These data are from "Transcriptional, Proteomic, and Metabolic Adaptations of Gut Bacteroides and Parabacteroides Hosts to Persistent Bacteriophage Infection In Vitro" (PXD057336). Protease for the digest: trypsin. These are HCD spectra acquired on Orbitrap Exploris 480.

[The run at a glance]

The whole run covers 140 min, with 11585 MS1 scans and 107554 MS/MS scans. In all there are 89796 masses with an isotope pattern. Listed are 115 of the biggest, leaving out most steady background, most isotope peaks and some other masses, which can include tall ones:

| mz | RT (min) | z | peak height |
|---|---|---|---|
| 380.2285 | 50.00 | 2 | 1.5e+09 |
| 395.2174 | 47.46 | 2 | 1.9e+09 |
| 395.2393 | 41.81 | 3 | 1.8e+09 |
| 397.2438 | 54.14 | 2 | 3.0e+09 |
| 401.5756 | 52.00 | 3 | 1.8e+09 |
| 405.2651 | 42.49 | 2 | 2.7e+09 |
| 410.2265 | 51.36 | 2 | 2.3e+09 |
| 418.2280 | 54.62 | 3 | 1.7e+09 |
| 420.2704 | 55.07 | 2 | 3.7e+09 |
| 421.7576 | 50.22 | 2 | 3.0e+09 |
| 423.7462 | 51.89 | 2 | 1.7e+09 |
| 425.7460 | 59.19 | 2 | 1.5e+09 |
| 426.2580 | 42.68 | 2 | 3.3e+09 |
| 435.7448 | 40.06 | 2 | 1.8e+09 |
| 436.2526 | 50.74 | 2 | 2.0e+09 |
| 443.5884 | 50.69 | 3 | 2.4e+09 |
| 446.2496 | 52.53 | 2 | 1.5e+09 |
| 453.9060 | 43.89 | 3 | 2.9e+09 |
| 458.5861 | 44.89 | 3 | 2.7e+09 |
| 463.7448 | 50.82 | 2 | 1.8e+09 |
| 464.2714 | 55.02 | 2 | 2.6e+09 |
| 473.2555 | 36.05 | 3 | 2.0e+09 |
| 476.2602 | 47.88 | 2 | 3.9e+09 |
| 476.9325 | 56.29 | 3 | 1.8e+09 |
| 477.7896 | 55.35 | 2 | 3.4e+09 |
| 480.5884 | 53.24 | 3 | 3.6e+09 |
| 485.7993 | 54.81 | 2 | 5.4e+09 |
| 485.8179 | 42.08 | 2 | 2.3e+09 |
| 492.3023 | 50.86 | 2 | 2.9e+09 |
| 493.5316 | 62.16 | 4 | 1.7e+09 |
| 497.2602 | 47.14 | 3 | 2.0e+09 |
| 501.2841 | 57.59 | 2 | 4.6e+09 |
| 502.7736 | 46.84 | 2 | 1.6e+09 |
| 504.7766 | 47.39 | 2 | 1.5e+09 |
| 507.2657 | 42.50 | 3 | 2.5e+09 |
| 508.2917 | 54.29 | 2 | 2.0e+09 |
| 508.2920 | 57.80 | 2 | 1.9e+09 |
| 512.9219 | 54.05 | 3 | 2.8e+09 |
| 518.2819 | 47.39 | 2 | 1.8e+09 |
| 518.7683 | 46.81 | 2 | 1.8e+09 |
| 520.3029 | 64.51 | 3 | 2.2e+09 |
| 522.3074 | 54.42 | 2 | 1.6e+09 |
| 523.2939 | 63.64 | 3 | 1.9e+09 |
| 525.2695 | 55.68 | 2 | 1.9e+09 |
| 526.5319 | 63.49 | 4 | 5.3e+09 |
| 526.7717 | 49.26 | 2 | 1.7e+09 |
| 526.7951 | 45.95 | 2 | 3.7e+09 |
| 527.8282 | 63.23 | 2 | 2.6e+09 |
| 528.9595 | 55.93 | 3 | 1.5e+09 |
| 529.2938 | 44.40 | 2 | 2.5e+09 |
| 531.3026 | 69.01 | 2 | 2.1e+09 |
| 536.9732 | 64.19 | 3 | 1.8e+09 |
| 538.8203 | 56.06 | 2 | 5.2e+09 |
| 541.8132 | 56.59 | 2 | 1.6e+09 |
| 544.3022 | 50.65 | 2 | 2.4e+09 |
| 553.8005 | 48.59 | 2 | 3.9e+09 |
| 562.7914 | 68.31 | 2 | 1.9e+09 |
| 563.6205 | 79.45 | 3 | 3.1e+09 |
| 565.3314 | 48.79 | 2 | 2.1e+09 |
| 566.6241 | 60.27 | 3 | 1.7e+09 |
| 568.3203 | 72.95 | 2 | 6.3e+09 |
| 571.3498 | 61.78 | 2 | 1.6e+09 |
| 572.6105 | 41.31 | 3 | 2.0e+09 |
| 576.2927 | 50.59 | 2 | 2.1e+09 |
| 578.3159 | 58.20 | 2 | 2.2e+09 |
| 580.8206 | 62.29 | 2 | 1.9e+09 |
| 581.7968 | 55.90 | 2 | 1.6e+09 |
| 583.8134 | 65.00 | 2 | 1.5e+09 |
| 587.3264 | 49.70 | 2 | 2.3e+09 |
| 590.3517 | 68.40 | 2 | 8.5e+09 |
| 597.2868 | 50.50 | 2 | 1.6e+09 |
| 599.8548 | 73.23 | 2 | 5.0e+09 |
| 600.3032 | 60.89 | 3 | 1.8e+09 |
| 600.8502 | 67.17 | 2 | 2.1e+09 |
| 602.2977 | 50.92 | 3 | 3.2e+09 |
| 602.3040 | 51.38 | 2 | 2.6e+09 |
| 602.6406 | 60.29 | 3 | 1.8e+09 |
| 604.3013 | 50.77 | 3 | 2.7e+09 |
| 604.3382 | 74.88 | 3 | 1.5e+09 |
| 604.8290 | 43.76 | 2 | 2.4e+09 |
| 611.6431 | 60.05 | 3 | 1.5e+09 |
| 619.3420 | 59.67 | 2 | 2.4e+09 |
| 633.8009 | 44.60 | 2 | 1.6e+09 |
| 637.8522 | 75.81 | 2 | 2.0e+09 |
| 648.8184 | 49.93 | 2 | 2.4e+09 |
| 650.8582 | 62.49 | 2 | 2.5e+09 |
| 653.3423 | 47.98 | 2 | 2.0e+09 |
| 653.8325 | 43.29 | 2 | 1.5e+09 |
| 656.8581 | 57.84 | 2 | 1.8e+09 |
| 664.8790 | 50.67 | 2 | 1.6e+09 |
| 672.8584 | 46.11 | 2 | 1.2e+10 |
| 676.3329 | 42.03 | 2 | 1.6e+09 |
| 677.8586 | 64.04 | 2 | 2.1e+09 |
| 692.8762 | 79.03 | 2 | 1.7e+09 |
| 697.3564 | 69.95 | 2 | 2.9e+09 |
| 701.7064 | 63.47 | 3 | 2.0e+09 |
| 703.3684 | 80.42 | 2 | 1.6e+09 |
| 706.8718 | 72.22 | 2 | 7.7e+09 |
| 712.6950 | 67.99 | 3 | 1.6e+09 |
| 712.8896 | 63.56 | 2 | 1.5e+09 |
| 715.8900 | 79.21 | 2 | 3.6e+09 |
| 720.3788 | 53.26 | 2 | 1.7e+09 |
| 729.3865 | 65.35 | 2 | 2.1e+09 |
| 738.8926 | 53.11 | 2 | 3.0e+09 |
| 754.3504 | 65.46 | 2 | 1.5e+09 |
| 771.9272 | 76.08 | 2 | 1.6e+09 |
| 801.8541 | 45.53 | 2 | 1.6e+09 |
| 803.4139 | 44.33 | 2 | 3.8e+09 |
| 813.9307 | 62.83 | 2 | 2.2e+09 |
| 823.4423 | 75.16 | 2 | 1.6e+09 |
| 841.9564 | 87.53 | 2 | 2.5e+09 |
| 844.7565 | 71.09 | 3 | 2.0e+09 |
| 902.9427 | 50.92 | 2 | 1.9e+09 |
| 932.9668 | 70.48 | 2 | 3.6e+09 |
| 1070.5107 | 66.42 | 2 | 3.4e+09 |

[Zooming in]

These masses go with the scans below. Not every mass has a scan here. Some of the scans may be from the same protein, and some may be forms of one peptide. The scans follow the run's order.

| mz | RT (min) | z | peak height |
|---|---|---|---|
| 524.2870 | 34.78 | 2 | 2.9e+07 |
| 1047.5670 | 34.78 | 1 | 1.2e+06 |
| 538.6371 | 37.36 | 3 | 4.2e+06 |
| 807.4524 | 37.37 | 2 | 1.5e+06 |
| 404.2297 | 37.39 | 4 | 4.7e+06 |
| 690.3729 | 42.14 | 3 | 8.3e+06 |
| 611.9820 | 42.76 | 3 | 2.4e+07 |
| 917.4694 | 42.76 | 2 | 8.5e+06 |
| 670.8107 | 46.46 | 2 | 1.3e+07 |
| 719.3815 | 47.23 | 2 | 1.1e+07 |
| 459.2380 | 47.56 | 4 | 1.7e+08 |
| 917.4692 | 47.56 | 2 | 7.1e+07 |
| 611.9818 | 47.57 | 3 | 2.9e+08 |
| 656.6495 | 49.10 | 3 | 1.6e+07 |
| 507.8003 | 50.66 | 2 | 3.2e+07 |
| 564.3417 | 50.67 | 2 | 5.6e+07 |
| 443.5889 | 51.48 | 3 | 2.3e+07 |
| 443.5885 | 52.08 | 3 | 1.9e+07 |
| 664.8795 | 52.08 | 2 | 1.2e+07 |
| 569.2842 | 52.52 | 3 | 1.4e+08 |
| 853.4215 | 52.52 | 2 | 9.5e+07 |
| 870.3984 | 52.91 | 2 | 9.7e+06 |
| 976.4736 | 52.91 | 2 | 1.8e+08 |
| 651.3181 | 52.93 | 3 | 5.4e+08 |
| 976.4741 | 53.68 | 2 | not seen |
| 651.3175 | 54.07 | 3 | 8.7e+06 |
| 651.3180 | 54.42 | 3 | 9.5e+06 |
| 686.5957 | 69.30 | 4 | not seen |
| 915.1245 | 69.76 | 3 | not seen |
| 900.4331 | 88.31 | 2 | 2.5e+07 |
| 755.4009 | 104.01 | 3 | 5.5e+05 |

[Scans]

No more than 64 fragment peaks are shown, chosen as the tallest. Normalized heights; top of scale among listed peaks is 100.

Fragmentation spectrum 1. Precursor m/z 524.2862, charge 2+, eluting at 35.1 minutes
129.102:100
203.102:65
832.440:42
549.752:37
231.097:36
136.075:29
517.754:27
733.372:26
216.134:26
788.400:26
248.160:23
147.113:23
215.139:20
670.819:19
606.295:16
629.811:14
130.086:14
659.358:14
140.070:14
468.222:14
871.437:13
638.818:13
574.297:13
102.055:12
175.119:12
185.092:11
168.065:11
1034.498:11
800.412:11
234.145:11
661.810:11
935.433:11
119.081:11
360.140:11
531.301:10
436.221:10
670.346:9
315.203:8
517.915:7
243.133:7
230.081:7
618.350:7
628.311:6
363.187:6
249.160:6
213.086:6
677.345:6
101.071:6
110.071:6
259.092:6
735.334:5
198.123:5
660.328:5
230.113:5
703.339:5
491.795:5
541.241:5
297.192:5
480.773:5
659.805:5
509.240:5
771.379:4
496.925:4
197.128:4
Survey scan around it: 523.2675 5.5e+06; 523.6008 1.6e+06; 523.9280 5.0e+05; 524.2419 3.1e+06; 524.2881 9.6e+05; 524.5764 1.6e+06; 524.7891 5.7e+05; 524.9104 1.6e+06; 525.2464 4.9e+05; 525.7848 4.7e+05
Ranked matches:
#1 SKVDAAIDTK, probability 99%
Protein: Tetratricopeptide repeat protein (DWX27_16610, A0A412P5Y6, Bacteroides intestinalis)
Explained peaks: y_1-H2O 129.102, y_8 832.440, y_7 733.372, b_2 216.134, y_2 248.160, y_1 147.113, y_1-NH3 130.086, b_8 800.412, b_3 315.203, y_6 618.350, y_3 363.187, b_2-H2O 198.123, b_3-H2O 297.192, y_9(2+) 480.773
Likely co-fragmented peptide: TEEIYM(+15.99)EQNNKR (3+, m/z 524.24): y_1 175.119, b_2 231.097, b_3 360.140, y_4 531.301, y_5 659.358, y_6 788.400, y_7 935.433

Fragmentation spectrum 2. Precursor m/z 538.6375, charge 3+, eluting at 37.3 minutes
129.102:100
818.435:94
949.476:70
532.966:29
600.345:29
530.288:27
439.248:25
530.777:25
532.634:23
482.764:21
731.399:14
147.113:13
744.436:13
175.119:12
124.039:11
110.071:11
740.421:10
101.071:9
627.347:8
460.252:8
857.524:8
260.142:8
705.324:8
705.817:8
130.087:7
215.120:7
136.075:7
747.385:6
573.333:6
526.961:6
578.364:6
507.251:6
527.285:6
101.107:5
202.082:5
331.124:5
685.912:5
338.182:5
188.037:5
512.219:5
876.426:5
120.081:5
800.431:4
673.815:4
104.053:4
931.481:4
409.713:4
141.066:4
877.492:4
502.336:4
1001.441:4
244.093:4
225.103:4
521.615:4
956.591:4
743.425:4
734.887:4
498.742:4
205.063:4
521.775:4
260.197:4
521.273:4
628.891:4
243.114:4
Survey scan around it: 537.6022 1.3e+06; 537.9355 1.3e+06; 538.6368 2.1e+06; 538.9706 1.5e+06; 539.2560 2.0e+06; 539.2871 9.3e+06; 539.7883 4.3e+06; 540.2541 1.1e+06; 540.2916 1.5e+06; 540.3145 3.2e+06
Ranked matches:
#1 QDNTAKVINQNLKK, probability 99%
Protein: Tetratricopeptide repeat protein (DWX27_16610, A0A412P5Y6, Bacteroides intestinalis)
Explained peaks: y_1-H2O 129.102, prec-NH3(3+) 532.966, prec-H2O(3+) 532.634, y_1 147.113, y_6 744.436, a_1 101.071, y_7 857.524, y_1-NH3 130.087, y_10(2+) 578.364, imm(K) 101.107, y_12(2+) 685.912, y_4 502.336, b_2 244.093, y_8 956.591, y_13(2+) 743.425, y_11(2+) 628.891
Likely co-fragmented peptide: SNEM(+15.99)PSQLR (2+, m/z 539.26): y_1 175.119, b_2 202.082, b_3 331.124, y_5 600.345, y_6 747.385, y_7 876.426

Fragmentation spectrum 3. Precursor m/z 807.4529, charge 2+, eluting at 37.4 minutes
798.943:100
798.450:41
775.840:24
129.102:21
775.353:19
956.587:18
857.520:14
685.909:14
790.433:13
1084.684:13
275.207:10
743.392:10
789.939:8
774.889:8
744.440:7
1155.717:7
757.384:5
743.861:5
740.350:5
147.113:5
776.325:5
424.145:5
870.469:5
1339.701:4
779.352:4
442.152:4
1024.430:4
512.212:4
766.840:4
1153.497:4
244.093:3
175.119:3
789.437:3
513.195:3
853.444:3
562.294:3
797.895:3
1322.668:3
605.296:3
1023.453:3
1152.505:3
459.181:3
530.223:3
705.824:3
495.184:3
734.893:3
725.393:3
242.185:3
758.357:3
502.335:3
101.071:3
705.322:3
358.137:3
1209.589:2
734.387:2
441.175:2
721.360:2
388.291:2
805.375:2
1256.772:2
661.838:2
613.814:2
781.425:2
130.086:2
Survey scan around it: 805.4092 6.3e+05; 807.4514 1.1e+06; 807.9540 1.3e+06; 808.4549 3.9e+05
Same neutral mass as scan 2, in a different charge state and at about the same time. The peaks in common include scan 2's b_2, y_1, y_4, y_6, y_7, y_8 and y_12(2+).
Ranked matches:
#1 QDNTAKVINQNLKK, probability 99%
Protein: Tetratricopeptide repeat protein (DWX27_16610, A0A412P5Y6, Bacteroides intestinalis)
Explained peaks: prec-NH3(2+) 798.943, prec-H2O(2+) 798.450, y_1-H2O 129.102, y_8 956.587, y_7 857.520, y_12(2+) 685.909, y_9 1084.684, y_2 275.207, y_6 744.440, y_10 1155.717, b_7 757.384, b_7-NH3 740.350, y_1 147.113, b_8 870.469, b_12 1339.701, b_4-NH3 442.152, b_5-H2O 512.212, b_2 244.093, b_5-NH3 513.195, b_8-NH3 853.444, b_12-NH3 1322.668, b_11-NH3(2+) 605.296, b_4 459.181, b_5 530.223, b_13-H2O(2+) 725.393, internal-LK 242.185, y_4 502.335, a_1 101.071, b_3 358.137, b_11-NH3 1209.589, b_4-H2O 441.175, y_3 388.291, y_11 1256.772, b_12-NH3(2+) 661.838, b_11(2+) 613.814, y_1-NH3 130.086

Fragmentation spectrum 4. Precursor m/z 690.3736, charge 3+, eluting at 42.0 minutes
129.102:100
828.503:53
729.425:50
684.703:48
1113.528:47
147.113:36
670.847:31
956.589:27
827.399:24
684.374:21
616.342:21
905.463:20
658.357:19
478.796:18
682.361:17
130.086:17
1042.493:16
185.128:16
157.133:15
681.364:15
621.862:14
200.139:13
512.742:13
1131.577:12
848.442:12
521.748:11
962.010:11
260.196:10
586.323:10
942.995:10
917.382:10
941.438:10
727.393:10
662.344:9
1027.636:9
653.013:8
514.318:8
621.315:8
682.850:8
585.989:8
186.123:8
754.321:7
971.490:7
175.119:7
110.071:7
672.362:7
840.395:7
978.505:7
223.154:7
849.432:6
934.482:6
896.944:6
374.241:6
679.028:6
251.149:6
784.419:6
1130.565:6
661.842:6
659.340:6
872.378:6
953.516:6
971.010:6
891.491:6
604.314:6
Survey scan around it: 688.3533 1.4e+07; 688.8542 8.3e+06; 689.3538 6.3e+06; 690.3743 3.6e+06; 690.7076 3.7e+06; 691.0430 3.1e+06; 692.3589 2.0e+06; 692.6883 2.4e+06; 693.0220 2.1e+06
Ranked matches:
#1 LAENRQDNTAKVINQNLK, probability 99%
Protein: Tetratricopeptide repeat protein (DWX27_16610, A0A412P5Y6, Bacteroides intestinalis)
Explained peaks: y_1-H2O 129.102, y_7 828.503, y_6 729.425, prec-NH3(3+) 684.703, b_10 1113.528, y_1 147.113, b_12(2+) 670.847, y_8 956.589, b_7 827.399, prec-H2O(3+) 684.374, y_5 616.342, b_16(2+) 905.463, y_8(2+) 478.796, y_1-NH3 130.086, b_9 1042.493, b_2 185.128, a_2 157.133, y_11(2+) 621.862, internal-AK 200.139, b_9-H2O(2+) 512.742, b_15(2+) 848.442, b_9(2+) 521.748, b_17(2+) 962.010, y_2 260.196, y_15(3+) 13C 586.323, y_16(2+) 942.995, b_8 941.438, b_13(2+) 727.393, b_12-NH3(2+) 662.344, y_9 1027.636, y_9(2+) 514.318, b_11(2+) 621.315, y_15(3+) 585.989, y_17(2+) 978.505, y_16-NH3(2+) 934.482, b_16-NH3(2+) 896.944, y_3 374.241, b_14(2+) 784.419, b_12-H2O(2+) 661.842

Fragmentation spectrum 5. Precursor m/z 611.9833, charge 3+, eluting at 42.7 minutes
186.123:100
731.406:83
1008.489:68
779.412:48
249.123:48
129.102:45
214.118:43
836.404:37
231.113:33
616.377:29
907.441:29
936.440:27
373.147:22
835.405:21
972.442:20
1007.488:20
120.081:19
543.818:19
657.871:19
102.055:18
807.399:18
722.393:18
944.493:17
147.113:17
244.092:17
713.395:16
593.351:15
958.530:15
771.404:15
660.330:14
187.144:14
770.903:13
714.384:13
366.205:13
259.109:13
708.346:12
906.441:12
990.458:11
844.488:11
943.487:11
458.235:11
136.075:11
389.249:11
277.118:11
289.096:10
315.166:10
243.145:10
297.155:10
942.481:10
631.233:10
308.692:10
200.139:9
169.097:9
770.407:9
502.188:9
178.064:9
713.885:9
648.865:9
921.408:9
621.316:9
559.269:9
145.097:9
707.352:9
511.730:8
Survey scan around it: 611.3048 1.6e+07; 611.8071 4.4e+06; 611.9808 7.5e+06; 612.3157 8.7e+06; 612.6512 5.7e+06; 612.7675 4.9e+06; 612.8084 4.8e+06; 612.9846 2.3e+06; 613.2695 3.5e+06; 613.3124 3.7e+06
Ranked matches:
#1 EFNEEVKNIDGAVNKK, probability 99%
Protein: Tetratricopeptide repeat protein (DWX27_16610, A0A412P5Y6, Bacteroides intestinalis)
Explained peaks: internal-VN-CO 186.123, y_7 731.406, y_14(2+) 779.412, a_2 249.123, y_1-H2O 129.102, internal-VN 214.118, y_6 616.377, b_3-H2O 373.147, b_15-H2O(2+) 835.405, b_8-H2O 972.442, imm(F) 120.081, y_10(2+) 543.818, y_12(2+) 657.871, a_1 102.055, y_13(2+) 722.393, y_1 147.113, internal-NE 244.092, y_7-H2O 713.395, y_11(2+) 593.351, y_9 958.530, y_14-NH3(2+) 13C 771.404, y_14-NH3(2+) 770.903, y_7-NH3 714.384, y_7(2+) 366.205, b_2-H2O 259.109, b_8 990.458, y_8 844.488, y_3 389.249, b_2 277.118, internal-KN 243.145, b_5-H2O 631.233, y_6(2+) 308.692, y_14-H2O(2+) 770.407, b_4-H2O 502.188, y_13-NH3(2+) 713.885, y_12-H2O(2+) 648.865
Likely co-fragmented peptide: C(+57.02)QEFTTPEGR (2+, m/z 612.77): b_2 289.096, y_4 458.235, y_6 660.330, y_7 807.399, y_8 936.440

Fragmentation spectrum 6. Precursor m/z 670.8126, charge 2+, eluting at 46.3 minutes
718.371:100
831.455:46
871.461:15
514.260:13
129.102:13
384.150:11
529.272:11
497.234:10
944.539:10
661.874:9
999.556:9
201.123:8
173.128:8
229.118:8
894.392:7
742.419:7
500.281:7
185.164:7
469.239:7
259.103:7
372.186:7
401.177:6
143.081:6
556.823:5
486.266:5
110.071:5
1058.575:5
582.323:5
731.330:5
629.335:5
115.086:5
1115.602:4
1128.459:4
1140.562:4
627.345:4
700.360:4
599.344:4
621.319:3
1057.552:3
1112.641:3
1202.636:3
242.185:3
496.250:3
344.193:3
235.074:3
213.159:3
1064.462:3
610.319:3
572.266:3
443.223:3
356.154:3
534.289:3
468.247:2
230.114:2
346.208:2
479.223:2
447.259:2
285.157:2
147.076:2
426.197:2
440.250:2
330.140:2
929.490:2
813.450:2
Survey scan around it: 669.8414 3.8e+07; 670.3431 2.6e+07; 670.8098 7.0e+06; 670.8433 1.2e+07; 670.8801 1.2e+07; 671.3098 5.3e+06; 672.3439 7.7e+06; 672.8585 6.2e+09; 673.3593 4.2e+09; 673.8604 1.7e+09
Ranked matches:
#1 VLSM(+15.99)YSDPEQR, probability 90%
Protein: Tetratricopeptide repeat protein (DWX27_16610, A0A412P5Y6, Bacteroides intestinalis)
Explained peaks: y_4 529.272, y_7 894.392, a_2 185.164, y_6 731.330, y_9 1128.459, b_2 213.159, y_9-CH4SO 1064.462
Likely co-fragmented peptide: EVIKEIQTAGPR (2+, m/z 670.88): b_2 229.118, y_6 629.335, y_7 742.419, y_8 871.461, y_9 999.556, y_10 1112.641

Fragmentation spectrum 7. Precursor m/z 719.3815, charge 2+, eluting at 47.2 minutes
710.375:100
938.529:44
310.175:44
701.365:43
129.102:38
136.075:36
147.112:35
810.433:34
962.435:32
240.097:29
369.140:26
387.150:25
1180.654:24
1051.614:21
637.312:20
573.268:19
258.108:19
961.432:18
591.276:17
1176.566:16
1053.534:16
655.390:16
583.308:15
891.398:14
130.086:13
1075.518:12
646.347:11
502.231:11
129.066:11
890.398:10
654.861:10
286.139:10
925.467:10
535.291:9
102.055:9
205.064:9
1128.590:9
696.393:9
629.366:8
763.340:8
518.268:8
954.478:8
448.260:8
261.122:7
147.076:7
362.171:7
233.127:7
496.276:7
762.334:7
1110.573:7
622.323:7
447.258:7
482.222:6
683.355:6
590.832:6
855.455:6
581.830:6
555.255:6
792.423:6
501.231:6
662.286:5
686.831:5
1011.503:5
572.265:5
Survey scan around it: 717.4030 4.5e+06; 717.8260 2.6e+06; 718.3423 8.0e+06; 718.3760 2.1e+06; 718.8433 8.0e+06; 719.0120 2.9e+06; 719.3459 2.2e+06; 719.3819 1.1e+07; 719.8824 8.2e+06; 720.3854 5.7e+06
Ranked matches:
#1 EQEIKNISSVYK, probability 99%
Protein: Tetratricopeptide repeat protein (DWX27_16610, A0A412P5Y6, Bacteroides intestinalis)
Explained peaks: prec-H2O(2+) 710.375, y_8 938.529, y_2 310.175, y_1-H2O 129.102, imm(Y) 136.075, y_1 147.112, y_7 810.433, b_2-H2O 240.097, b_3-H2O 369.140, b_3 387.150, y_10 1180.654, y_9 1051.614, b_2 258.108, y_5 583.308, y_1-NH3 130.086, y_11-NH3(2+) 646.347, y_11(2+) 654.861, b_8-NH3 925.467, a_1 102.055, b_10 1128.590, y_6 696.393, y_4 496.276, b_10-H2O 1110.573, b_4-H2O 482.222, y_10(2+) 590.832, b_7 855.455, y_10-H2O(2+) 581.830, y_7-H2O 792.423, b_9-H2O 1011.503

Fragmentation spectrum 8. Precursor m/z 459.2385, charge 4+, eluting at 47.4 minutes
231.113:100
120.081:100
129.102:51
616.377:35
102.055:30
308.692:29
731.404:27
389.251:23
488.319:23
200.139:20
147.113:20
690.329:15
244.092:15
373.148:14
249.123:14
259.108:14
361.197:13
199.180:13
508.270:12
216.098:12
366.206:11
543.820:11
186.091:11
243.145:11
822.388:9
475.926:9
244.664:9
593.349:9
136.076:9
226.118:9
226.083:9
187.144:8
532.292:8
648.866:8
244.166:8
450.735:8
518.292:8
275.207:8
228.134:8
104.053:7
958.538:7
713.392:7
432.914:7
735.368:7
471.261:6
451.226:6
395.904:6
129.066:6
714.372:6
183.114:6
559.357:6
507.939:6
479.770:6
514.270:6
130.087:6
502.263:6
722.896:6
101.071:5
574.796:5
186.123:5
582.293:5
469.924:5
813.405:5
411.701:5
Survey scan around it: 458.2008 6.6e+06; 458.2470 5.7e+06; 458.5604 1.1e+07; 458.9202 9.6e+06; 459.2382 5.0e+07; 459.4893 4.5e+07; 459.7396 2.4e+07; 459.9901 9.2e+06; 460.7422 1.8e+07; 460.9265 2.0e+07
The same neutral mass as scan 5, at another charge, but 5 min later. The peaks in common include that scan's y_3, y_6, y_6(2+), y_7, y_7(2+), y_9, y_10(2+) and y_11(2+).
Ranked matches:
#1 EFNEEVKNIDGAVNKK, probability 99%
Protein: Tetratricopeptide repeat protein (DWX27_16610, A0A412P5Y6, Bacteroides intestinalis)
Explained peaks: imm(F) 120.081, y_1-H2O 129.102, y_6 616.377, a_1 102.055, y_6(2+) 308.692, y_7 731.404, y_3 389.251, y_4 488.319, internal-NI-CO 200.139, y_1 147.113, internal-NE 244.092, b_3-H2O 373.148, a_2 249.123, b_2-H2O 259.108, internal-NE-CO 216.098, y_7(2+) 366.206, y_10(2+) 543.820, internal-KN 243.145, y_4(2+) 244.664, y_11(2+) 593.349, internal-NE-H2O 226.083, y_12-H2O(2+) 648.866, y_2 275.207, internal-NI 228.134, y_9 958.538, y_7-H2O 713.392, y_9-NH3(2+) 471.261, y_11(3+) 395.904, internal-GA 129.066, y_7-NH3 714.372, y_5 559.357, y_9(2+) 479.770, y_1-NH3 130.087, internal-GA-CO 101.071

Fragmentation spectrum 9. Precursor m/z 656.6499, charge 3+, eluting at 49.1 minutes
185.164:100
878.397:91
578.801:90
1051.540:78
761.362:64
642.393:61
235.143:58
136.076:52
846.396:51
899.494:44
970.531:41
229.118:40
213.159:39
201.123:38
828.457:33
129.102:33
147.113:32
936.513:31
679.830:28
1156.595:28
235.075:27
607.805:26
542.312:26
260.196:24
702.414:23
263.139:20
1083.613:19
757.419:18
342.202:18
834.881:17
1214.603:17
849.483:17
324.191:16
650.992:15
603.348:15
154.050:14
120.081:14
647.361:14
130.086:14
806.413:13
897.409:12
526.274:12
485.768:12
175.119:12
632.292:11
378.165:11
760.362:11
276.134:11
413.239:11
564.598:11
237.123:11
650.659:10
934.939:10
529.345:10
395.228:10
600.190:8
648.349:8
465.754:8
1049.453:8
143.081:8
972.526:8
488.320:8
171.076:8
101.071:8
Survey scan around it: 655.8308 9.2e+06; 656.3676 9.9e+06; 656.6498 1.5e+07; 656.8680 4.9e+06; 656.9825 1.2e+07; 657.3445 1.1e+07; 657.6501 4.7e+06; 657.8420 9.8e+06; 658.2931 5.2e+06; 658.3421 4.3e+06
Ranked matches:
#1 VLSM(+15.99)YSDPEQREQEIK, probability 99%
Protein: Tetratricopeptide repeat protein (DWX27_16610, A0A412P5Y6, Bacteroides intestinalis)
Explained peaks: a_2 185.164, y_14(2+) 878.397, y_9(2+) 578.801, y_12(2+) 761.362, imm(Y) 136.076, y_14-CH4SO(2+) 846.396, b_2 213.159, y_1-H2O 129.102, y_1 147.113, y_11(2+) 679.830, y_9 1156.595, y_2 260.196, y_13(2+) 834.881, y_1-NH3 130.086, y_15(2+) 934.939, y_7(2+) 465.754, imm(Q) 101.071
Likely co-fragmented peptide: VYDSFVDVNKK (2+, m/z 657.34): b_2 263.139, b_3 378.165, y_4 488.320, y_5 603.348, y_6 702.414, y_7 849.483, y_8 936.513, y_9 1051.540, y_10 1214.603

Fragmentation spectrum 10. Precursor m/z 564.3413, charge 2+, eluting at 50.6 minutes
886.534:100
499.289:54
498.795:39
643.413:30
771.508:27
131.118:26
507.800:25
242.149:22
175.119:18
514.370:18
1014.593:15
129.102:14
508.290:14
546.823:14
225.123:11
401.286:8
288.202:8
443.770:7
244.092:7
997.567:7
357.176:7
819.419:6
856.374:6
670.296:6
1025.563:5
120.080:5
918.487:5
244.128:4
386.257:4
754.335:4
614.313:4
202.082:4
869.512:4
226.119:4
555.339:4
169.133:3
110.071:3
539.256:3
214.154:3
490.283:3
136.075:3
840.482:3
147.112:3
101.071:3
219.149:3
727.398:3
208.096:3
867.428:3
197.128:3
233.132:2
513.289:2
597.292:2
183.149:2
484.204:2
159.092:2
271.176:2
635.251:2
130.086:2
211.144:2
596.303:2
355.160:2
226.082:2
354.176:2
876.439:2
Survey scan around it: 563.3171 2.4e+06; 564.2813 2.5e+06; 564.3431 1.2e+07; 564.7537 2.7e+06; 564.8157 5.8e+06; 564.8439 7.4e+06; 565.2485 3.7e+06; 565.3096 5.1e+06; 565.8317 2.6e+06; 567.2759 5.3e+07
Ranked matches:
#1 IQDKELILR, probability 99%
Protein: Tetratricopeptide repeat protein (DWX27_16610, A0A412P5Y6, Bacteroides intestinalis)
Explained peaks: y_7 886.534, y_8-NH3(2+) 499.289, y_8-H2O(2+) 498.795, y_5 643.413, y_6 771.508, y_8(2+) 507.800, b_2 242.149, y_1 175.119, y_4 514.370, y_8 1014.593, b_2-NH3 225.123, y_3 401.286, y_2 288.202, y_7(2+) 443.770, internal-QD 244.092, y_8-NH3 997.567, b_3 357.176, internal-DK 244.128, y_6(2+) 386.257, b_5 614.313, y_7-NH3 869.512, prec-H2O(2+) 555.339, a_2 214.154, b_7 840.482, imm(Q) 101.071, b_6 727.398, b_5-NH3 597.292, y_2-NH3 271.176, b_5-H2O 596.303

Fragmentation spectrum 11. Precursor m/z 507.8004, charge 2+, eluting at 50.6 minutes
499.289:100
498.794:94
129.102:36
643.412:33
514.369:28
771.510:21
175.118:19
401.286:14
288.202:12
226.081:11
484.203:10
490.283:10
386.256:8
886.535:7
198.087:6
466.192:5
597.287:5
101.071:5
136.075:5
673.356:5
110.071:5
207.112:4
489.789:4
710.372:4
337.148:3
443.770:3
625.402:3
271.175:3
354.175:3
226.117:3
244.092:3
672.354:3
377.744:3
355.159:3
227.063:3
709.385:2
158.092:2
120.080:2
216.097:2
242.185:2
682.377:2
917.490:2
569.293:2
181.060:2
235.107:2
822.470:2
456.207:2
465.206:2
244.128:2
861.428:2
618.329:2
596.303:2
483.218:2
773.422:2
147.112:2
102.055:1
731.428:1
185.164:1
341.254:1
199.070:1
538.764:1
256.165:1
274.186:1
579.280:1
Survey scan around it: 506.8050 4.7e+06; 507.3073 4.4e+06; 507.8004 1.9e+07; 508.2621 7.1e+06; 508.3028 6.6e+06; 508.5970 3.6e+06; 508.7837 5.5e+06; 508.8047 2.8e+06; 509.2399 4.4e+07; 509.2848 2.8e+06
Relative to scan 10, this peptide measures about 113.08 Da lighter. The two peak together, so the shorter may have broken off the longer in the ion source. Recurring here: that scan's y_2, y_3, y_4, y_5, y_6, y_6(2+), y_7 and y_7(2+). Shifted by that mass: that scan's b_3 to 244.092 (b_2 here).
Ranked matches:
#1 QDKELILR, probability 99%
Protein: Tetratricopeptide repeat protein (DWX27_16610, A0A412P5Y6, Bacteroides intestinalis)
Explained peaks: prec-NH3(2+) 499.289, prec-H2O(2+) 498.794, y_5 643.412, y_4 514.369, y_6 771.510, y_1 175.118, y_3 401.286, y_2 288.202, b_2-H2O 226.081, b_4-NH3 484.203, y_6(2+) 386.256, y_7 886.535, b_5-NH3 597.287, a_1 101.071, b_6-NH3 710.372, y_7(2+) 443.770, y_5-H2O 625.402, y_2-NH3 271.175, b_3-H2O 354.175, b_2 244.092, y_6-NH3(2+) 377.744, b_3-NH3 355.159, b_2-NH3 227.063, b_6-H2O 709.385, y_1-NH3 158.092, a_2 216.097, b_7-H2O 822.470, internal-DK 244.128, b_5-H2O 596.303, b_4-H2O 483.218, imm(E) 102.055

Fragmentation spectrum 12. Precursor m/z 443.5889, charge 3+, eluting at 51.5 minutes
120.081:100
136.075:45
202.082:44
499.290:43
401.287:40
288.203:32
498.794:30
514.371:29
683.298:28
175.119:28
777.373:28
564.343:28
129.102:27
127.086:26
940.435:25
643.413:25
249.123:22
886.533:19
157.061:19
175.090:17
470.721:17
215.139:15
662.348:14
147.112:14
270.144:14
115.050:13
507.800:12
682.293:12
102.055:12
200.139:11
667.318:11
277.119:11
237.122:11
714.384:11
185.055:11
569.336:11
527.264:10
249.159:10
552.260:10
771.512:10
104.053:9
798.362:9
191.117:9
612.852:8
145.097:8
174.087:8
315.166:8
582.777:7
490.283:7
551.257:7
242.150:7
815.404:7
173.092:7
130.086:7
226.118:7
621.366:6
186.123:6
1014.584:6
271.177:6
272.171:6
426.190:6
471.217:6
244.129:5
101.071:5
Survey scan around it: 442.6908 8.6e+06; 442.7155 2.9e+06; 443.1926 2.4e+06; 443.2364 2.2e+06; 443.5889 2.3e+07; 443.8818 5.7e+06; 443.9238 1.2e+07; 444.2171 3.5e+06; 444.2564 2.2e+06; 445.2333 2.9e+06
Compared with scan 10, the neutral mass is about 201.08 Da heavier. The peaks in common include scan 10's y_2, y_3, y_4, y_5, y_6, y_7, y_8 and y_8(2+).
Ranked matches:
#1 SNIQDKELILR, probability 99%
Protein: Tetratricopeptide repeat protein (DWX27_16610, A0A412P5Y6, Bacteroides intestinalis)
Explained peaks: b_2 202.082, y_8-NH3(2+) 499.290, y_3 401.287, y_2 288.203, y_8-H2O(2+) 498.794, y_4 514.371, y_1 175.119, y_9(2+) 564.343, y_5 643.413, y_7 886.533, y_8(2+) 507.800, imm(E) 102.055, b_2-NH3 185.055, y_6 771.512, b_7-NH3 798.362, y_10-NH3(2+) 612.852, a_2 174.087, b_3 315.166, y_10(2+) 621.366, y_8 1014.584, y_2-NH3 271.177, internal-NIQD 471.217, imm(Q) 101.071

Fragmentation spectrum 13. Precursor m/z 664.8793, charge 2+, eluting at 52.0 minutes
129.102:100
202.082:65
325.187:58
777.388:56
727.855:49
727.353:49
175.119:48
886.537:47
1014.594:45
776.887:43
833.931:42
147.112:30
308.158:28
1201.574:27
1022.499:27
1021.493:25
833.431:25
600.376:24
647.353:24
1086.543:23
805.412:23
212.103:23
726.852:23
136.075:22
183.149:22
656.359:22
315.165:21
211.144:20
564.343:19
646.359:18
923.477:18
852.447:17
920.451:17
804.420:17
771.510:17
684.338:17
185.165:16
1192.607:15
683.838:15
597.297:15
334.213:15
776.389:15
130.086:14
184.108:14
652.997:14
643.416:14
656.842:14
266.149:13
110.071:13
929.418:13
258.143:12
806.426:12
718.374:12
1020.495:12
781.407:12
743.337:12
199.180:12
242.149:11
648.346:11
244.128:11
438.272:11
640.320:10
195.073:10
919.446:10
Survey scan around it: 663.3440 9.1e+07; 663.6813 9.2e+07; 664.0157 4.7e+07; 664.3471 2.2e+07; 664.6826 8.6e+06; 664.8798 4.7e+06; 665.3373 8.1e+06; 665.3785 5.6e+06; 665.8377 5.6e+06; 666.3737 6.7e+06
The same neutral mass as scan 12, at another charge. Shared peaks include that scan's b_2, b_3, y_1, y_5, y_6, y_7, y_8 and y_9(2+).
Ranked matches:
#1 SNIQDKELILR, probability 99%
Protein: Tetratricopeptide repeat protein (DWX27_16610, A0A412P5Y6, Bacteroides intestinalis)
Explained peaks: b_2 202.082, y_1 175.119, y_7 886.537, y_8 1014.594, prec-NH3(2+) 656.359, b_3 315.165, y_9(2+) 564.343, y_6 771.510, y_5 643.416
Likely co-fragmented peptide: NPIIVSSSGLTDSAEKNQK (3+, m/z 663.35): y_1 147.112, b_2 212.103, b_3 325.187, b_4 438.272, y_7 804.420, y_8 919.446, y_9 1020.495

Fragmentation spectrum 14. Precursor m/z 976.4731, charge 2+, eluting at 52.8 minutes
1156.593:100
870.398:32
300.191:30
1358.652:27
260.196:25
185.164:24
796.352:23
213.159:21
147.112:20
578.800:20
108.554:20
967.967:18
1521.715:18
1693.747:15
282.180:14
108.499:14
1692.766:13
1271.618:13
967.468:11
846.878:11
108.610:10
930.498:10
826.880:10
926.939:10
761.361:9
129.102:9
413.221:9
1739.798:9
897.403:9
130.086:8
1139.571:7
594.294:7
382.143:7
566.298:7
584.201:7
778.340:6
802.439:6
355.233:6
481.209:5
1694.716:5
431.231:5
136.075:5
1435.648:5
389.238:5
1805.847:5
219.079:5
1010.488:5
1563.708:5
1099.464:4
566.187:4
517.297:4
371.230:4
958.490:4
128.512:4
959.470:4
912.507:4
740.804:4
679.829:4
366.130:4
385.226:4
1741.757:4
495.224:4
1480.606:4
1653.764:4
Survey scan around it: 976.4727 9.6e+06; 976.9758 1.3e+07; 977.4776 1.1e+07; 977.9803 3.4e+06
Relative to scan 9, the neutral mass is about 16.00 Da lighter. The peaks in common include scan 9's b_2, y_1, y_2, y_9, y_9(2+), y_11(2+) and y_12(2+). Moved by the same mass, divided by the ion's charge: scan 9's y_13(2+) to 826.880, y_14(2+) to 870.398, y_15(2+) to 926.939.
Ranked matches:
#1 VLSMYSDPEQREQEIK, probability 99%
Protein: Tetratricopeptide repeat protein (DWX27_16610, A0A412P5Y6, Bacteroides intestinalis)
Explained peaks: y_9 1156.593, y_14(2+) 870.398, b_3 300.191, y_11 1358.652, y_2 260.196, a_2 185.164, b_7 796.352, b_2 213.159, y_1 147.112, y_9(2+) 578.800, prec-NH3(2+) 967.967, y_12 1521.715, b_3-H2O 282.180, y_10 1271.618, prec-H2O(2+) 967.468, b_14(2+) 846.878, y_7 930.498, y_13(2+) 826.880, y_15(2+) 926.939, y_12(2+) 761.361, y_1-H2O 129.102, b_4-H2O 413.221, y_14 1739.798, y_1-NH3 130.086, y_9-NH3 1139.571, b_5 594.294, internal-SMY 382.143, a_5 566.298, b_7-H2O 778.340, y_6 802.439, b_4 431.231, imm(Y) 136.075, b_12 1435.648, y_3 389.238, b_15 1805.847, internal-SM 219.079, b_13 1563.708, y_4 517.297, y_3-H2O 371.230, y_11(2+) 679.829, internal-YSD 366.130, internal-LSMY 495.224

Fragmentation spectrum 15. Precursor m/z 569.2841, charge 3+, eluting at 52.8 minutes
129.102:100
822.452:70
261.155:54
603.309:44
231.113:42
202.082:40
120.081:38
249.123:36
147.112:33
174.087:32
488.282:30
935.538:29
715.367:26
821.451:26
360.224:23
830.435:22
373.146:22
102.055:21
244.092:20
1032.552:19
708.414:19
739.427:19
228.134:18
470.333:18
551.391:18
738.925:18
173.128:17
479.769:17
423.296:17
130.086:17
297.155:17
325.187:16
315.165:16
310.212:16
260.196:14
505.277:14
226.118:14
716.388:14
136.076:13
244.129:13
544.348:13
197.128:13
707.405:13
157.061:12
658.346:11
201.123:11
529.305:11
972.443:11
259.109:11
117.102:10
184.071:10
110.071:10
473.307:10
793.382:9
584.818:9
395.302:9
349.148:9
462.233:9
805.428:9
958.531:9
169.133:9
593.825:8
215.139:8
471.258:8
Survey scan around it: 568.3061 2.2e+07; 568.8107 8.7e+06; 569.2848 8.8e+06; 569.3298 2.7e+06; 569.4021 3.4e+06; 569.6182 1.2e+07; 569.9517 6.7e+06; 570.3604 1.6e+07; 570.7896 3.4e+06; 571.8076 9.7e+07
Against scan 8, this peptide measures about 128.09 Da lighter. Recurring here: that scan's y_1. Moved by the same mass: scan 8's y_3 to 261.155 (y_2 here), y_4 to 360.224 (y_3 here), y_6 to 488.282 (y_5 here), y_7 to 603.309 (y_6 here), y_9 to 830.435 (y_8 here).
Ranked matches:
#1 EFNEEVKNIDGAVNK, probability 99%
Protein: Tetratricopeptide repeat protein (DWX27_16610, A0A412P5Y6, Bacteroides intestinalis)
Explained peaks: y_1-H2O 129.102, y_2 261.155, y_6 603.309, imm(F) 120.081, a_2 249.123, y_1 147.112, y_5 488.282, y_13(2+) 715.367, y_3 360.224, y_8 830.435, b_3-H2O 373.146, a_1 102.055, internal-DGA 244.092, internal-GAV 228.134, y_9(2+) 479.769, y_1-NH3 130.086, y_7 716.388, y_2-NH3 244.129, y_12(2+) 658.346, y_10(2+) 529.305, b_8-H2O 972.443, b_2-H2O 259.109, y_11-H2O(2+) 584.818, y_9 958.531, y_11(2+) 593.825, y_5-NH3 471.258
Likely co-fragmented peptide: NSINYALVNK (2+, m/z 568.30): b_2 202.082, b_3 315.165, y_4 473.307, y_5 544.348, y_6 707.405, y_7 821.451

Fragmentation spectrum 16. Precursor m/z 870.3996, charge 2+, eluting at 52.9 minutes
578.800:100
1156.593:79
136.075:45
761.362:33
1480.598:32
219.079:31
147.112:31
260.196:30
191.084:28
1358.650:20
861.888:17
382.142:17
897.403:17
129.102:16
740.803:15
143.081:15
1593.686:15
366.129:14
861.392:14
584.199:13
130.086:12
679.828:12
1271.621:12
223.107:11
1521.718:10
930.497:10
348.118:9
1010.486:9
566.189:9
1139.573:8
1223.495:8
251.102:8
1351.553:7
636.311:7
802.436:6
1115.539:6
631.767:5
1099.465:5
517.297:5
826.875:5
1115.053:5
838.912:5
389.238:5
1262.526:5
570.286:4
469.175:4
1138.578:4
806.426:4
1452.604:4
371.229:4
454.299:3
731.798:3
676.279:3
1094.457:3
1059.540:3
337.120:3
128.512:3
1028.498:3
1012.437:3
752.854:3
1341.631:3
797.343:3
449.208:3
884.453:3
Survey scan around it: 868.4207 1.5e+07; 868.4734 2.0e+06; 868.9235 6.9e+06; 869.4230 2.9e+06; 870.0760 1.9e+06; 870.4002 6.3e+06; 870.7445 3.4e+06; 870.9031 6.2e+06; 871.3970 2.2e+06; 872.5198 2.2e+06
Against scan 14, the neutral mass is about 212.15 Da lighter. The two peak together, so the shorter may have broken off the longer in the ion source. The peaks in common include that scan's y_9, y_9(2+), y_10, y_11, y_11(2+), y_12, y_12(2+) and y_13(2+). Moved by the same mass: scan 14's b_4 to 219.079 (b_2 here), b_5 to 382.142 (b_3 here), b_7 to 584.199 (b_5 here), b_12 to 1223.495 (b_10 here), b_13 to 1351.553 (b_11 here).
Ranked matches:
#1 SMYSDPEQREQEIK, probability 99%
Protein: Tetratricopeptide repeat protein (DWX27_16610, A0A412P5Y6, Bacteroides intestinalis)
Explained peaks: y_9(2+) 578.800, y_9 1156.593, imm(Y) 136.075, y_12(2+) 761.362, b_12 1480.598, b_2 219.079, y_1 147.112, y_2 260.196, a_2 191.084, y_11 1358.650, prec-NH3(2+) 861.888, b_3 382.142, y_1-H2O 129.102, b_12(2+) 740.803, b_13 1593.686, internal-YSD 366.129, prec-H2O(2+) 861.392, b_5 584.199, y_1-NH3 130.086, y_11(2+) 679.828, y_10 1271.621, internal-YS-CO 223.107, y_12 1521.718, y_7 930.497, internal-YSD-H2O 348.118, b_5-H2O 566.189, y_9-NH3 1139.573, b_10 1223.495, internal-YS 251.102, b_11 1351.553, y_10(2+) 636.311, y_6 802.436, y_4 517.297, y_13(2+) 826.875, y_3 389.238, y_9-NH3(2+) 570.286, b_4 469.175, y_9-H2O 1138.578, a_12 1452.604, y_3-H2O 371.229, b_12-H2O(2+) 731.798, b_11(2+) 676.279, b_9 1094.457, y_8 1059.540, y_12-NH3(2+) 752.854, y_11-NH3 1341.631, b_13(2+) 797.343

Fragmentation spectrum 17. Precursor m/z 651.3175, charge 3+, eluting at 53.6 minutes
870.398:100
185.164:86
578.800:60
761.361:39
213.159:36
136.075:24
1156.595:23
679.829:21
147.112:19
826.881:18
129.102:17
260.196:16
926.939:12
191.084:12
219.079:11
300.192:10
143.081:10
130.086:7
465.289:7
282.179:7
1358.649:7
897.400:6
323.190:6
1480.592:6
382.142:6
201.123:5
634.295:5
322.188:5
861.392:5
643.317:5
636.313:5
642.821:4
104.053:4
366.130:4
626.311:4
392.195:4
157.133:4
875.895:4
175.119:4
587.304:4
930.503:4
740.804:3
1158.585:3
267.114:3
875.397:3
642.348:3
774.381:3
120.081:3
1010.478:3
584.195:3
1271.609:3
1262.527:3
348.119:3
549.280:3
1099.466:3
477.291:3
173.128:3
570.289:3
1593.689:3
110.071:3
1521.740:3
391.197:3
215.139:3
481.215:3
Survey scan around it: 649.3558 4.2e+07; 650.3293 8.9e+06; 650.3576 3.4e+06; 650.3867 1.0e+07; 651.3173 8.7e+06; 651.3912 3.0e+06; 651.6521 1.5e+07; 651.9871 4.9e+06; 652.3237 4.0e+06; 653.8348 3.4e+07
Same neutral mass as scan 14, at another charge. Shared peaks include scan 14's y_9(2+), y_10, y_11, y_11(2+), y_12(2+), y_13(2+), y_14(2+) and y_15(2+).
Ranked matches:
#1 VLSMYSDPEQREQEIK, probability 99%
Protein: Tetratricopeptide repeat protein (DWX27_16610, A0A412P5Y6, Bacteroides intestinalis)
Explained peaks: y_14(2+) 870.398, a_2 185.164, y_9(2+) 578.800, y_12(2+) 761.361, b_2 213.159, imm(Y) 136.075, y_9 1156.595, y_11(2+) 679.829, y_1 147.112, y_13(2+) 826.881, y_1-H2O 129.102, y_2 260.196, y_15(2+) 926.939, internal-SM-CO 191.084, internal-SM 219.079, b_3 300.192, y_1-NH3 130.086, b_3-H2O 282.179, y_11 1358.649, internal-SMY 382.142, internal-LS 201.123, y_14-H2O(2+) 861.392, y_10(2+) 636.313, imm(M) 104.053, internal-YSD 366.130, y_7 930.503, b_8-H2O 875.397, y_10 1271.609, internal-YSD-H2O 348.119, internal-LS-CO 173.128, y_9-NH3(2+) 570.289

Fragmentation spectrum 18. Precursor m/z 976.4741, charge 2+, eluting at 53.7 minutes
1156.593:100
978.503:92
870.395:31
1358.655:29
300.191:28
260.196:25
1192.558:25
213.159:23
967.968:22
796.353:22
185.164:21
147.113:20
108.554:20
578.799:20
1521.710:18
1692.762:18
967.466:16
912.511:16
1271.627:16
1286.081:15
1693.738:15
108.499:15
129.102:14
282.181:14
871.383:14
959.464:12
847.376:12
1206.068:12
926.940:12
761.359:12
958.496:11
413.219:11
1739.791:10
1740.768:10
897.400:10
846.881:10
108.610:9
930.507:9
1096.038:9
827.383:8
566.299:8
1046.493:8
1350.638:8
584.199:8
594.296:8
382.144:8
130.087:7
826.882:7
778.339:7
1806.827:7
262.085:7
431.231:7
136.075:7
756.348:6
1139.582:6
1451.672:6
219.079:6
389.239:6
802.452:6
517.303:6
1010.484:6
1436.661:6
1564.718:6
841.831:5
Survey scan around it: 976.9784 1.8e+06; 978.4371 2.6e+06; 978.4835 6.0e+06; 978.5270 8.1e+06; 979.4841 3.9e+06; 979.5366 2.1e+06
Same precursor as scan 14. Recurring here: that scan's y_10, y_11, y_12, y_12(2+), y_13(2+), y_14, y_14(2+) and y_15(2+).
Ranked matches:
#1 VLSMYSDPEQREQEIK, probability 99%
Protein: Tetratricopeptide repeat protein (DWX27_16610, A0A412P5Y6, Bacteroides intestinalis)
Explained peaks: y_9 1156.593, y_14(2+) 870.395, y_11 1358.655, b_3 300.191, y_2 260.196, b_2 213.159, prec-NH3(2+) 967.968, b_7 796.353, a_2 185.164, y_1 147.113, y_9(2+) 578.799, y_12 1521.710, b_14 1692.762, prec-H2O(2+) 967.466, y_10 1271.627, y_1-H2O 129.102, b_3-H2O 282.181, b_14(2+) 13C 847.376, y_15(2+) 926.940, y_12(2+) 761.359, b_4-H2O 413.219, y_14 1739.791, b_14(2+) 846.881, y_7 930.507, y_13(2+) 13C 827.383, a_5 566.299, b_5 594.296, internal-SMY 382.144, y_1-NH3 130.087, y_13(2+) 826.882, b_7-H2O 778.339, b_4 431.231, imm(Y) 136.075, internal-SM 219.079, y_3 389.239, y_4 517.303

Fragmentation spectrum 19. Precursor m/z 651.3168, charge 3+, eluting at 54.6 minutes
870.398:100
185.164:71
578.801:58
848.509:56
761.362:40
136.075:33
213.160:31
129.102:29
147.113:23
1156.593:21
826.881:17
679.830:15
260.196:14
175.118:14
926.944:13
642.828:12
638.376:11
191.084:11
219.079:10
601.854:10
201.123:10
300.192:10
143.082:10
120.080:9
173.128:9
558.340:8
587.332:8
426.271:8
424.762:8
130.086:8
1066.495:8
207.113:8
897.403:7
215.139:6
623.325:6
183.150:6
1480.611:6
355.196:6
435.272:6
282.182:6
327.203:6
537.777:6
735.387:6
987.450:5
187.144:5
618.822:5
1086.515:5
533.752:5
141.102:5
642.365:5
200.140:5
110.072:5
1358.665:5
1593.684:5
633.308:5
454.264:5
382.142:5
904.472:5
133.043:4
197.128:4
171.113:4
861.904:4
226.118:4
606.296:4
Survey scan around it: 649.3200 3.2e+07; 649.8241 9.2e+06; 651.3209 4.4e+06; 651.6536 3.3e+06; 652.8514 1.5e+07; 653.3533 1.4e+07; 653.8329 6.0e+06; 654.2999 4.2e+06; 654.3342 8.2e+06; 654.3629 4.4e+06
Same precursor as scan 17. The peaks in common include scan 17's y_9, y_9(2+), y_11, y_11(2+), y_12(2+), y_13(2+), y_14(2+) and y_15(2+).
Ranked matches:
#1 VLSMYSDPEQREQEIK, probability 99%
Protein: Tetratricopeptide repeat protein (DWX27_16610, A0A412P5Y6, Bacteroides intestinalis)
Explained peaks: y_14(2+) 870.398, a_2 185.164, y_9(2+) 578.801, y_12(2+) 761.362, imm(Y) 136.075, b_2 213.160, y_1-H2O 129.102, y_1 147.113, y_9 1156.593, y_13(2+) 826.881, y_11(2+) 679.830, y_2 260.196, y_15(2+) 926.944, internal-SM-CO 191.084, internal-SM 219.079, internal-LS 201.123, b_3 300.192, internal-LS-CO 173.128, y_1-NH3 130.086, b_3-H2O 282.182, y_11 1358.665, internal-SMY 382.142

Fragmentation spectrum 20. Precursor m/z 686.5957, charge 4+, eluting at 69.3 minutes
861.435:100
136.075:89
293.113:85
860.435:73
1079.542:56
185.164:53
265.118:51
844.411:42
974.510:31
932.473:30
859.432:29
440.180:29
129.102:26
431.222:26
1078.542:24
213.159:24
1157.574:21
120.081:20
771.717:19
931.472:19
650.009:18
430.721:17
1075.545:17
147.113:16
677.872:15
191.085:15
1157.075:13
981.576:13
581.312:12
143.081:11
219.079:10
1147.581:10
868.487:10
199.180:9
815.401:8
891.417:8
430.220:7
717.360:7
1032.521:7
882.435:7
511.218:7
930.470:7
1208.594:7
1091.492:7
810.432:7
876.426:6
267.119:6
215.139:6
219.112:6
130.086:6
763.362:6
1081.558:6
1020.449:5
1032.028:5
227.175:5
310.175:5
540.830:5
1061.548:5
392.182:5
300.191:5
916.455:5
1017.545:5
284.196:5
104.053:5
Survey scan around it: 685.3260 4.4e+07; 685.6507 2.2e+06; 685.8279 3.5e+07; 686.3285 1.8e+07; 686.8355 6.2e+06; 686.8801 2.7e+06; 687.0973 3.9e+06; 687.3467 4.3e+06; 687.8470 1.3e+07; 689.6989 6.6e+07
Compared with scan 18, the neutral mass is about 791.42 Da heavier. The peaks in common include scan 18's b_2, b_3 and y_1. Moved by the same mass, divided by the ion's charge: that scan's y_9(2+) to 974.510 (y_16(2+) here), y_12(2+) to 1157.075 (y_19(2+) here).
Ranked matches:
#1 VLSMYSDPEQREQEIKNISSVYK, probability 90%
Protein: Tetratricopeptide repeat protein (DWX27_16610, A0A412P5Y6, Bacteroides intestinalis)
Explained peaks: imm(Y) 136.075, a_2 185.164, y_21(3+) 844.411, y_16(2+) 974.510, y_1-H2O 129.102, b_2 213.159, y_19(2+) 13C 1157.574, y_19(3+) 771.717, y_16(3+) 650.009, y_18(2+) 1075.545, y_1 147.113, y_19(2+) 1157.075, y_20(3+) 815.401, y_18(3+) 717.360, y_17(2+) 13C 1032.521, b_21-H2O(2+) 1208.594, y_7 810.432, y_1-NH3 130.086, y_17(2+) 1032.028, y_2 310.175, b_3 300.191, imm(M) 104.053
Likely co-fragmented peptide: YEFAPIQNMEK (2+, m/z 685.32): b_2 293.113, b_3 440.180, b_4 511.218, y_7 859.432, y_8 930.470

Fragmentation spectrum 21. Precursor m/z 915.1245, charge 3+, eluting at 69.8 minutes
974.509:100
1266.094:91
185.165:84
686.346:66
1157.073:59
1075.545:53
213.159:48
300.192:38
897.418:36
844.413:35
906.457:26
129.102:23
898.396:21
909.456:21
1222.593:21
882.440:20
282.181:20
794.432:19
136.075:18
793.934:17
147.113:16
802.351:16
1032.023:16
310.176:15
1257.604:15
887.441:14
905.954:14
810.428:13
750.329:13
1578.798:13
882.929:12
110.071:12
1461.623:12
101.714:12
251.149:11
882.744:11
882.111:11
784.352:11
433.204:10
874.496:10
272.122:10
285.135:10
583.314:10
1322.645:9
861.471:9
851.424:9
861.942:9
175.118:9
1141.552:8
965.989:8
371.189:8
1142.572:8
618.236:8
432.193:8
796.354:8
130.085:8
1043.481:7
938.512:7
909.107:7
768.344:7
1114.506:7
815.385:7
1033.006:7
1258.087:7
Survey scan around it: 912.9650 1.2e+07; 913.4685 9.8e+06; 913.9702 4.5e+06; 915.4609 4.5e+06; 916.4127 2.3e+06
The same neutral mass as scan 20, at another charge and at about the same time. The peaks in common include scan 20's y_1, y_2, y_7, y_16(2+), y_17(2+), y_18(2+), y_19(2+) and y_21(3+).
Ranked matches:
#1 VLSMYSDPEQREQEIKNISSVYK, probability 99%
Protein: Tetratricopeptide repeat protein (DWX27_16610, A0A412P5Y6, Bacteroides intestinalis)
Explained peaks: y_16(2+) 974.509, y_21(2+) 1266.094, a_2 185.165, y_19(2+) 1157.073, y_18(2+) 1075.545, b_2 213.159, b_3 300.192, y_21(3+) 844.413, y_1-H2O 129.102, prec-NH3(3+) 909.456, y_20(2+) 1222.593, b_3-H2O 282.181, imm(Y) 136.075, y_1 147.113, y_17(2+) 1032.023, y_2 310.176, y_21-NH3(2+) 1257.604, y_7 810.428, y_5 583.314, y_22(2+) 1322.645, y_14(2+) 861.471, y_16-NH3(2+) 965.989, b_7 796.354, y_1-NH3 130.085

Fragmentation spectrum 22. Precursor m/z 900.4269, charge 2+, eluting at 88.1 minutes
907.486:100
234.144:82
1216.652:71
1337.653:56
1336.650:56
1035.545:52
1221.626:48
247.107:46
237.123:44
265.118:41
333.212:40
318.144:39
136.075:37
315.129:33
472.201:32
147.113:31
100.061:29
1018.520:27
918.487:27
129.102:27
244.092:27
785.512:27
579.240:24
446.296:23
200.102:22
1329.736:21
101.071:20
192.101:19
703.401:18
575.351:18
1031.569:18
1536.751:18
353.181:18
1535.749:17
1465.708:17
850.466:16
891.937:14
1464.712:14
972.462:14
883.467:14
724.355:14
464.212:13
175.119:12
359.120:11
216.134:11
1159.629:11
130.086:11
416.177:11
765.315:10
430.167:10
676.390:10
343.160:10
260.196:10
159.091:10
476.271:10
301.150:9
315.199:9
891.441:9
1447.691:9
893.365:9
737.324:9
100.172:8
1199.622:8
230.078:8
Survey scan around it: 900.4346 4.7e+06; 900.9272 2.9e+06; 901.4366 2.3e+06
Ranked matches:
#1 YTAQDWQGFQELVSK, probability 90%
Protein: Tetratricopeptide repeat protein (DWX27_16610, A0A412P5Y6, Bacteroides intestinalis)
Explained peaks: y_8 907.486, y_2 234.144, y_11 13C 1337.653, y_11 1336.650, y_9 1035.545, y_10 1221.626, b_2-H2O 247.107, a_2 237.123, b_2 265.118, y_3 333.212, b_3-H2O 318.144, imm(Y) 136.075, internal-AQD 315.129, y_1 147.113, y_9-NH3 1018.520, y_1-H2O 129.102, internal-QD 244.092, b_5 579.240, y_4 446.296, internal-AQ 200.102, imm(Q) 101.071, y_6 703.401, y_13 13C 1536.751, y_13 1535.749, y_12 13C 1465.708, y_7 850.466, y_12 1464.712, b_4 464.212, y_2-H2O 216.134, y_1-NH3 130.086, internal-TAQD 416.177, b_6 765.315, imm(W) 159.091, internal-TAQ 301.150, y_3-H2O 315.199, y_12-NH3 1447.691, a_6 737.324
Likely co-fragmented peptide: IDNEIGQINQSLTDLK (2+, m/z 900.97): y_2 260.196, b_3 343.160, b_4 472.201, y_4 476.271, y_6 676.390, y_8 918.487, y_9 1031.569, y_10 1159.629, y_11 1216.652, y_12 1329.736

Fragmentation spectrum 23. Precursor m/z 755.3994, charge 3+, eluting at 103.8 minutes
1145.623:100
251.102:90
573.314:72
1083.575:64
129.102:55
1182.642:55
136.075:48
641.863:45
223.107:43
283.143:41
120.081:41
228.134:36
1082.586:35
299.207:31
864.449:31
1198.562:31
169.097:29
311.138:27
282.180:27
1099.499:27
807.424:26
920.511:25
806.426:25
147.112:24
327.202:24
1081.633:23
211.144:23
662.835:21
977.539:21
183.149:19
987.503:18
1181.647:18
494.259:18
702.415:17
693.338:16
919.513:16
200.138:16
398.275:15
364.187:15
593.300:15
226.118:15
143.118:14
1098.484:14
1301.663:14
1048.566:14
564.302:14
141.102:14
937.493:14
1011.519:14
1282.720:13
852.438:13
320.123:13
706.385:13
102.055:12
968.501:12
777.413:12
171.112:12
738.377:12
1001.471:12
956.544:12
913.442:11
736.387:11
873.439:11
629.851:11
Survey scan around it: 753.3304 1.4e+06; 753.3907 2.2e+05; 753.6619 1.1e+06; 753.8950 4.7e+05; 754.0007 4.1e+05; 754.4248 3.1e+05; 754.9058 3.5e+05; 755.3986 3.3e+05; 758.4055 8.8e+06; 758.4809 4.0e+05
Ranked matches:
#1 KISNIEISAYASPDGGVSLNTK, probability 60%
Protein: Tetratricopeptide repeat protein (DWX27_16610, A0A412P5Y6, Bacteroides intestinalis), if the peptide is right
Explained peaks: y_1-H2O 129.102, imm(Y) 136.075, y_1 147.112, y_10 987.503, y_10(2+) 494.259, imm(E) 102.055, y_19(2+) 968.501, b_9 956.544, b_14-H2O(2+) 736.387, y_9-NH3 873.439

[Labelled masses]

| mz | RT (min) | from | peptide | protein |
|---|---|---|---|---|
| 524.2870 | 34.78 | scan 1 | SKVDAAIDTK | Tetratricopeptide repeat protein (A0A412P5Y6) |
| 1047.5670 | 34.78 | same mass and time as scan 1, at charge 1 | SKVDAAIDTK | Tetratricopeptide repeat protein (A0A412P5Y6) |
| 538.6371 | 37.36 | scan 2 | QDNTAKVINQNLKK | Tetratricopeptide repeat protein (A0A412P5Y6) |
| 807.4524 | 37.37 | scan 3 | QDNTAKVINQNLKK | Tetratricopeptide repeat protein (A0A412P5Y6) |
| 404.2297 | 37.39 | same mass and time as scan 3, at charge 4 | QDNTAKVINQNLKK | Tetratricopeptide repeat protein (A0A412P5Y6) |
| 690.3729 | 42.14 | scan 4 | LAENRQDNTAKVINQNLK | Tetratricopeptide repeat protein (A0A412P5Y6) |
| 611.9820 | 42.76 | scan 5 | EFNEEVKNIDGAVNKK | Tetratricopeptide repeat protein (A0A412P5Y6) |
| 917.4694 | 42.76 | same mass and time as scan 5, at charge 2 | EFNEEVKNIDGAVNKK | Tetratricopeptide repeat protein (A0A412P5Y6) |
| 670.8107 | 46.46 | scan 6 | VLSM(+15.99)YSDPEQR | Tetratricopeptide repeat protein (A0A412P5Y6) |
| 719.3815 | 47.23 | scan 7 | EQEIKNISSVYK | Tetratricopeptide repeat protein (A0A412P5Y6) |
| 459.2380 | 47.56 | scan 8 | EFNEEVKNIDGAVNKK | Tetratricopeptide repeat protein (A0A412P5Y6) |
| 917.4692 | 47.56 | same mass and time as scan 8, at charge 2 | EFNEEVKNIDGAVNKK | Tetratricopeptide repeat protein (A0A412P5Y6) |
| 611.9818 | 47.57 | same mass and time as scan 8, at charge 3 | EFNEEVKNIDGAVNKK | Tetratricopeptide repeat protein (A0A412P5Y6) |
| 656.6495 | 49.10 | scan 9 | VLSM(+15.99)YSDPEQREQEIK | Tetratricopeptide repeat protein (A0A412P5Y6) |
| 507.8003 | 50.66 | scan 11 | QDKELILR | Tetratricopeptide repeat protein (A0A412P5Y6) |
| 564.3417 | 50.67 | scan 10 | IQDKELILR | Tetratricopeptide repeat protein (A0A412P5Y6) |
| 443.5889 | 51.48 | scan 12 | SNIQDKELILR | Tetratricopeptide repeat protein (A0A412P5Y6) |
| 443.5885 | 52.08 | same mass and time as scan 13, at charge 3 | SNIQDKELILR | Tetratricopeptide repeat protein (A0A412P5Y6) |
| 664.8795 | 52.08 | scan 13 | SNIQDKELILR | Tetratricopeptide repeat protein (A0A412P5Y6) |
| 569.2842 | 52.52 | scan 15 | EFNEEVKNIDGAVNK | Tetratricopeptide repeat protein (A0A412P5Y6) |
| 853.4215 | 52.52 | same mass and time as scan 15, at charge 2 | EFNEEVKNIDGAVNK | Tetratricopeptide repeat protein (A0A412P5Y6) |
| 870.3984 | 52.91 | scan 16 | SMYSDPEQREQEIK | Tetratricopeptide repeat protein (A0A412P5Y6) |
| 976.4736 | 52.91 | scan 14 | VLSMYSDPEQREQEIK | Tetratricopeptide repeat protein (A0A412P5Y6) |
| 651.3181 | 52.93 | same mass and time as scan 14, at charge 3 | VLSMYSDPEQREQEIK | Tetratricopeptide repeat protein (A0A412P5Y6) |
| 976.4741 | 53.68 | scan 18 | VLSMYSDPEQREQEIK | Tetratricopeptide repeat protein (A0A412P5Y6) |
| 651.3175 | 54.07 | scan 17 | VLSMYSDPEQREQEIK | Tetratricopeptide repeat protein (A0A412P5Y6) |
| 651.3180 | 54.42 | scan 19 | VLSMYSDPEQREQEIK | Tetratricopeptide repeat protein (A0A412P5Y6) |
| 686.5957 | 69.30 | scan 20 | VLSMYSDPEQREQEIKNISSVYK | Tetratricopeptide repeat protein (A0A412P5Y6) |
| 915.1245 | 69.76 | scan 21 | VLSMYSDPEQREQEIKNISSVYK | Tetratricopeptide repeat protein (A0A412P5Y6) |
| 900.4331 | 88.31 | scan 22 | YTAQDWQGFQELVSK | Tetratricopeptide repeat protein (A0A412P5Y6) |
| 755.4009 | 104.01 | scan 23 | KISNIEISAYASPDGGVSLNTK (uncertain) | Tetratricopeptide repeat protein (A0A412P5Y6), if the peptide is right |

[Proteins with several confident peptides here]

- Scans 1, 2, 3, 4, 5, 6, 7, 8, 9, 10, 11, 12, 13, 14, 15, 16, 17, 18, 19, 20, 21 and 22: 14 peptides of Tetratricopeptide repeat protein (DWX27_16610, A0A412P5Y6, Bacteroides intestinalis). These scans cover residues 200-215 and 237-314 of its 563 residues. Scan 23 may belong here too.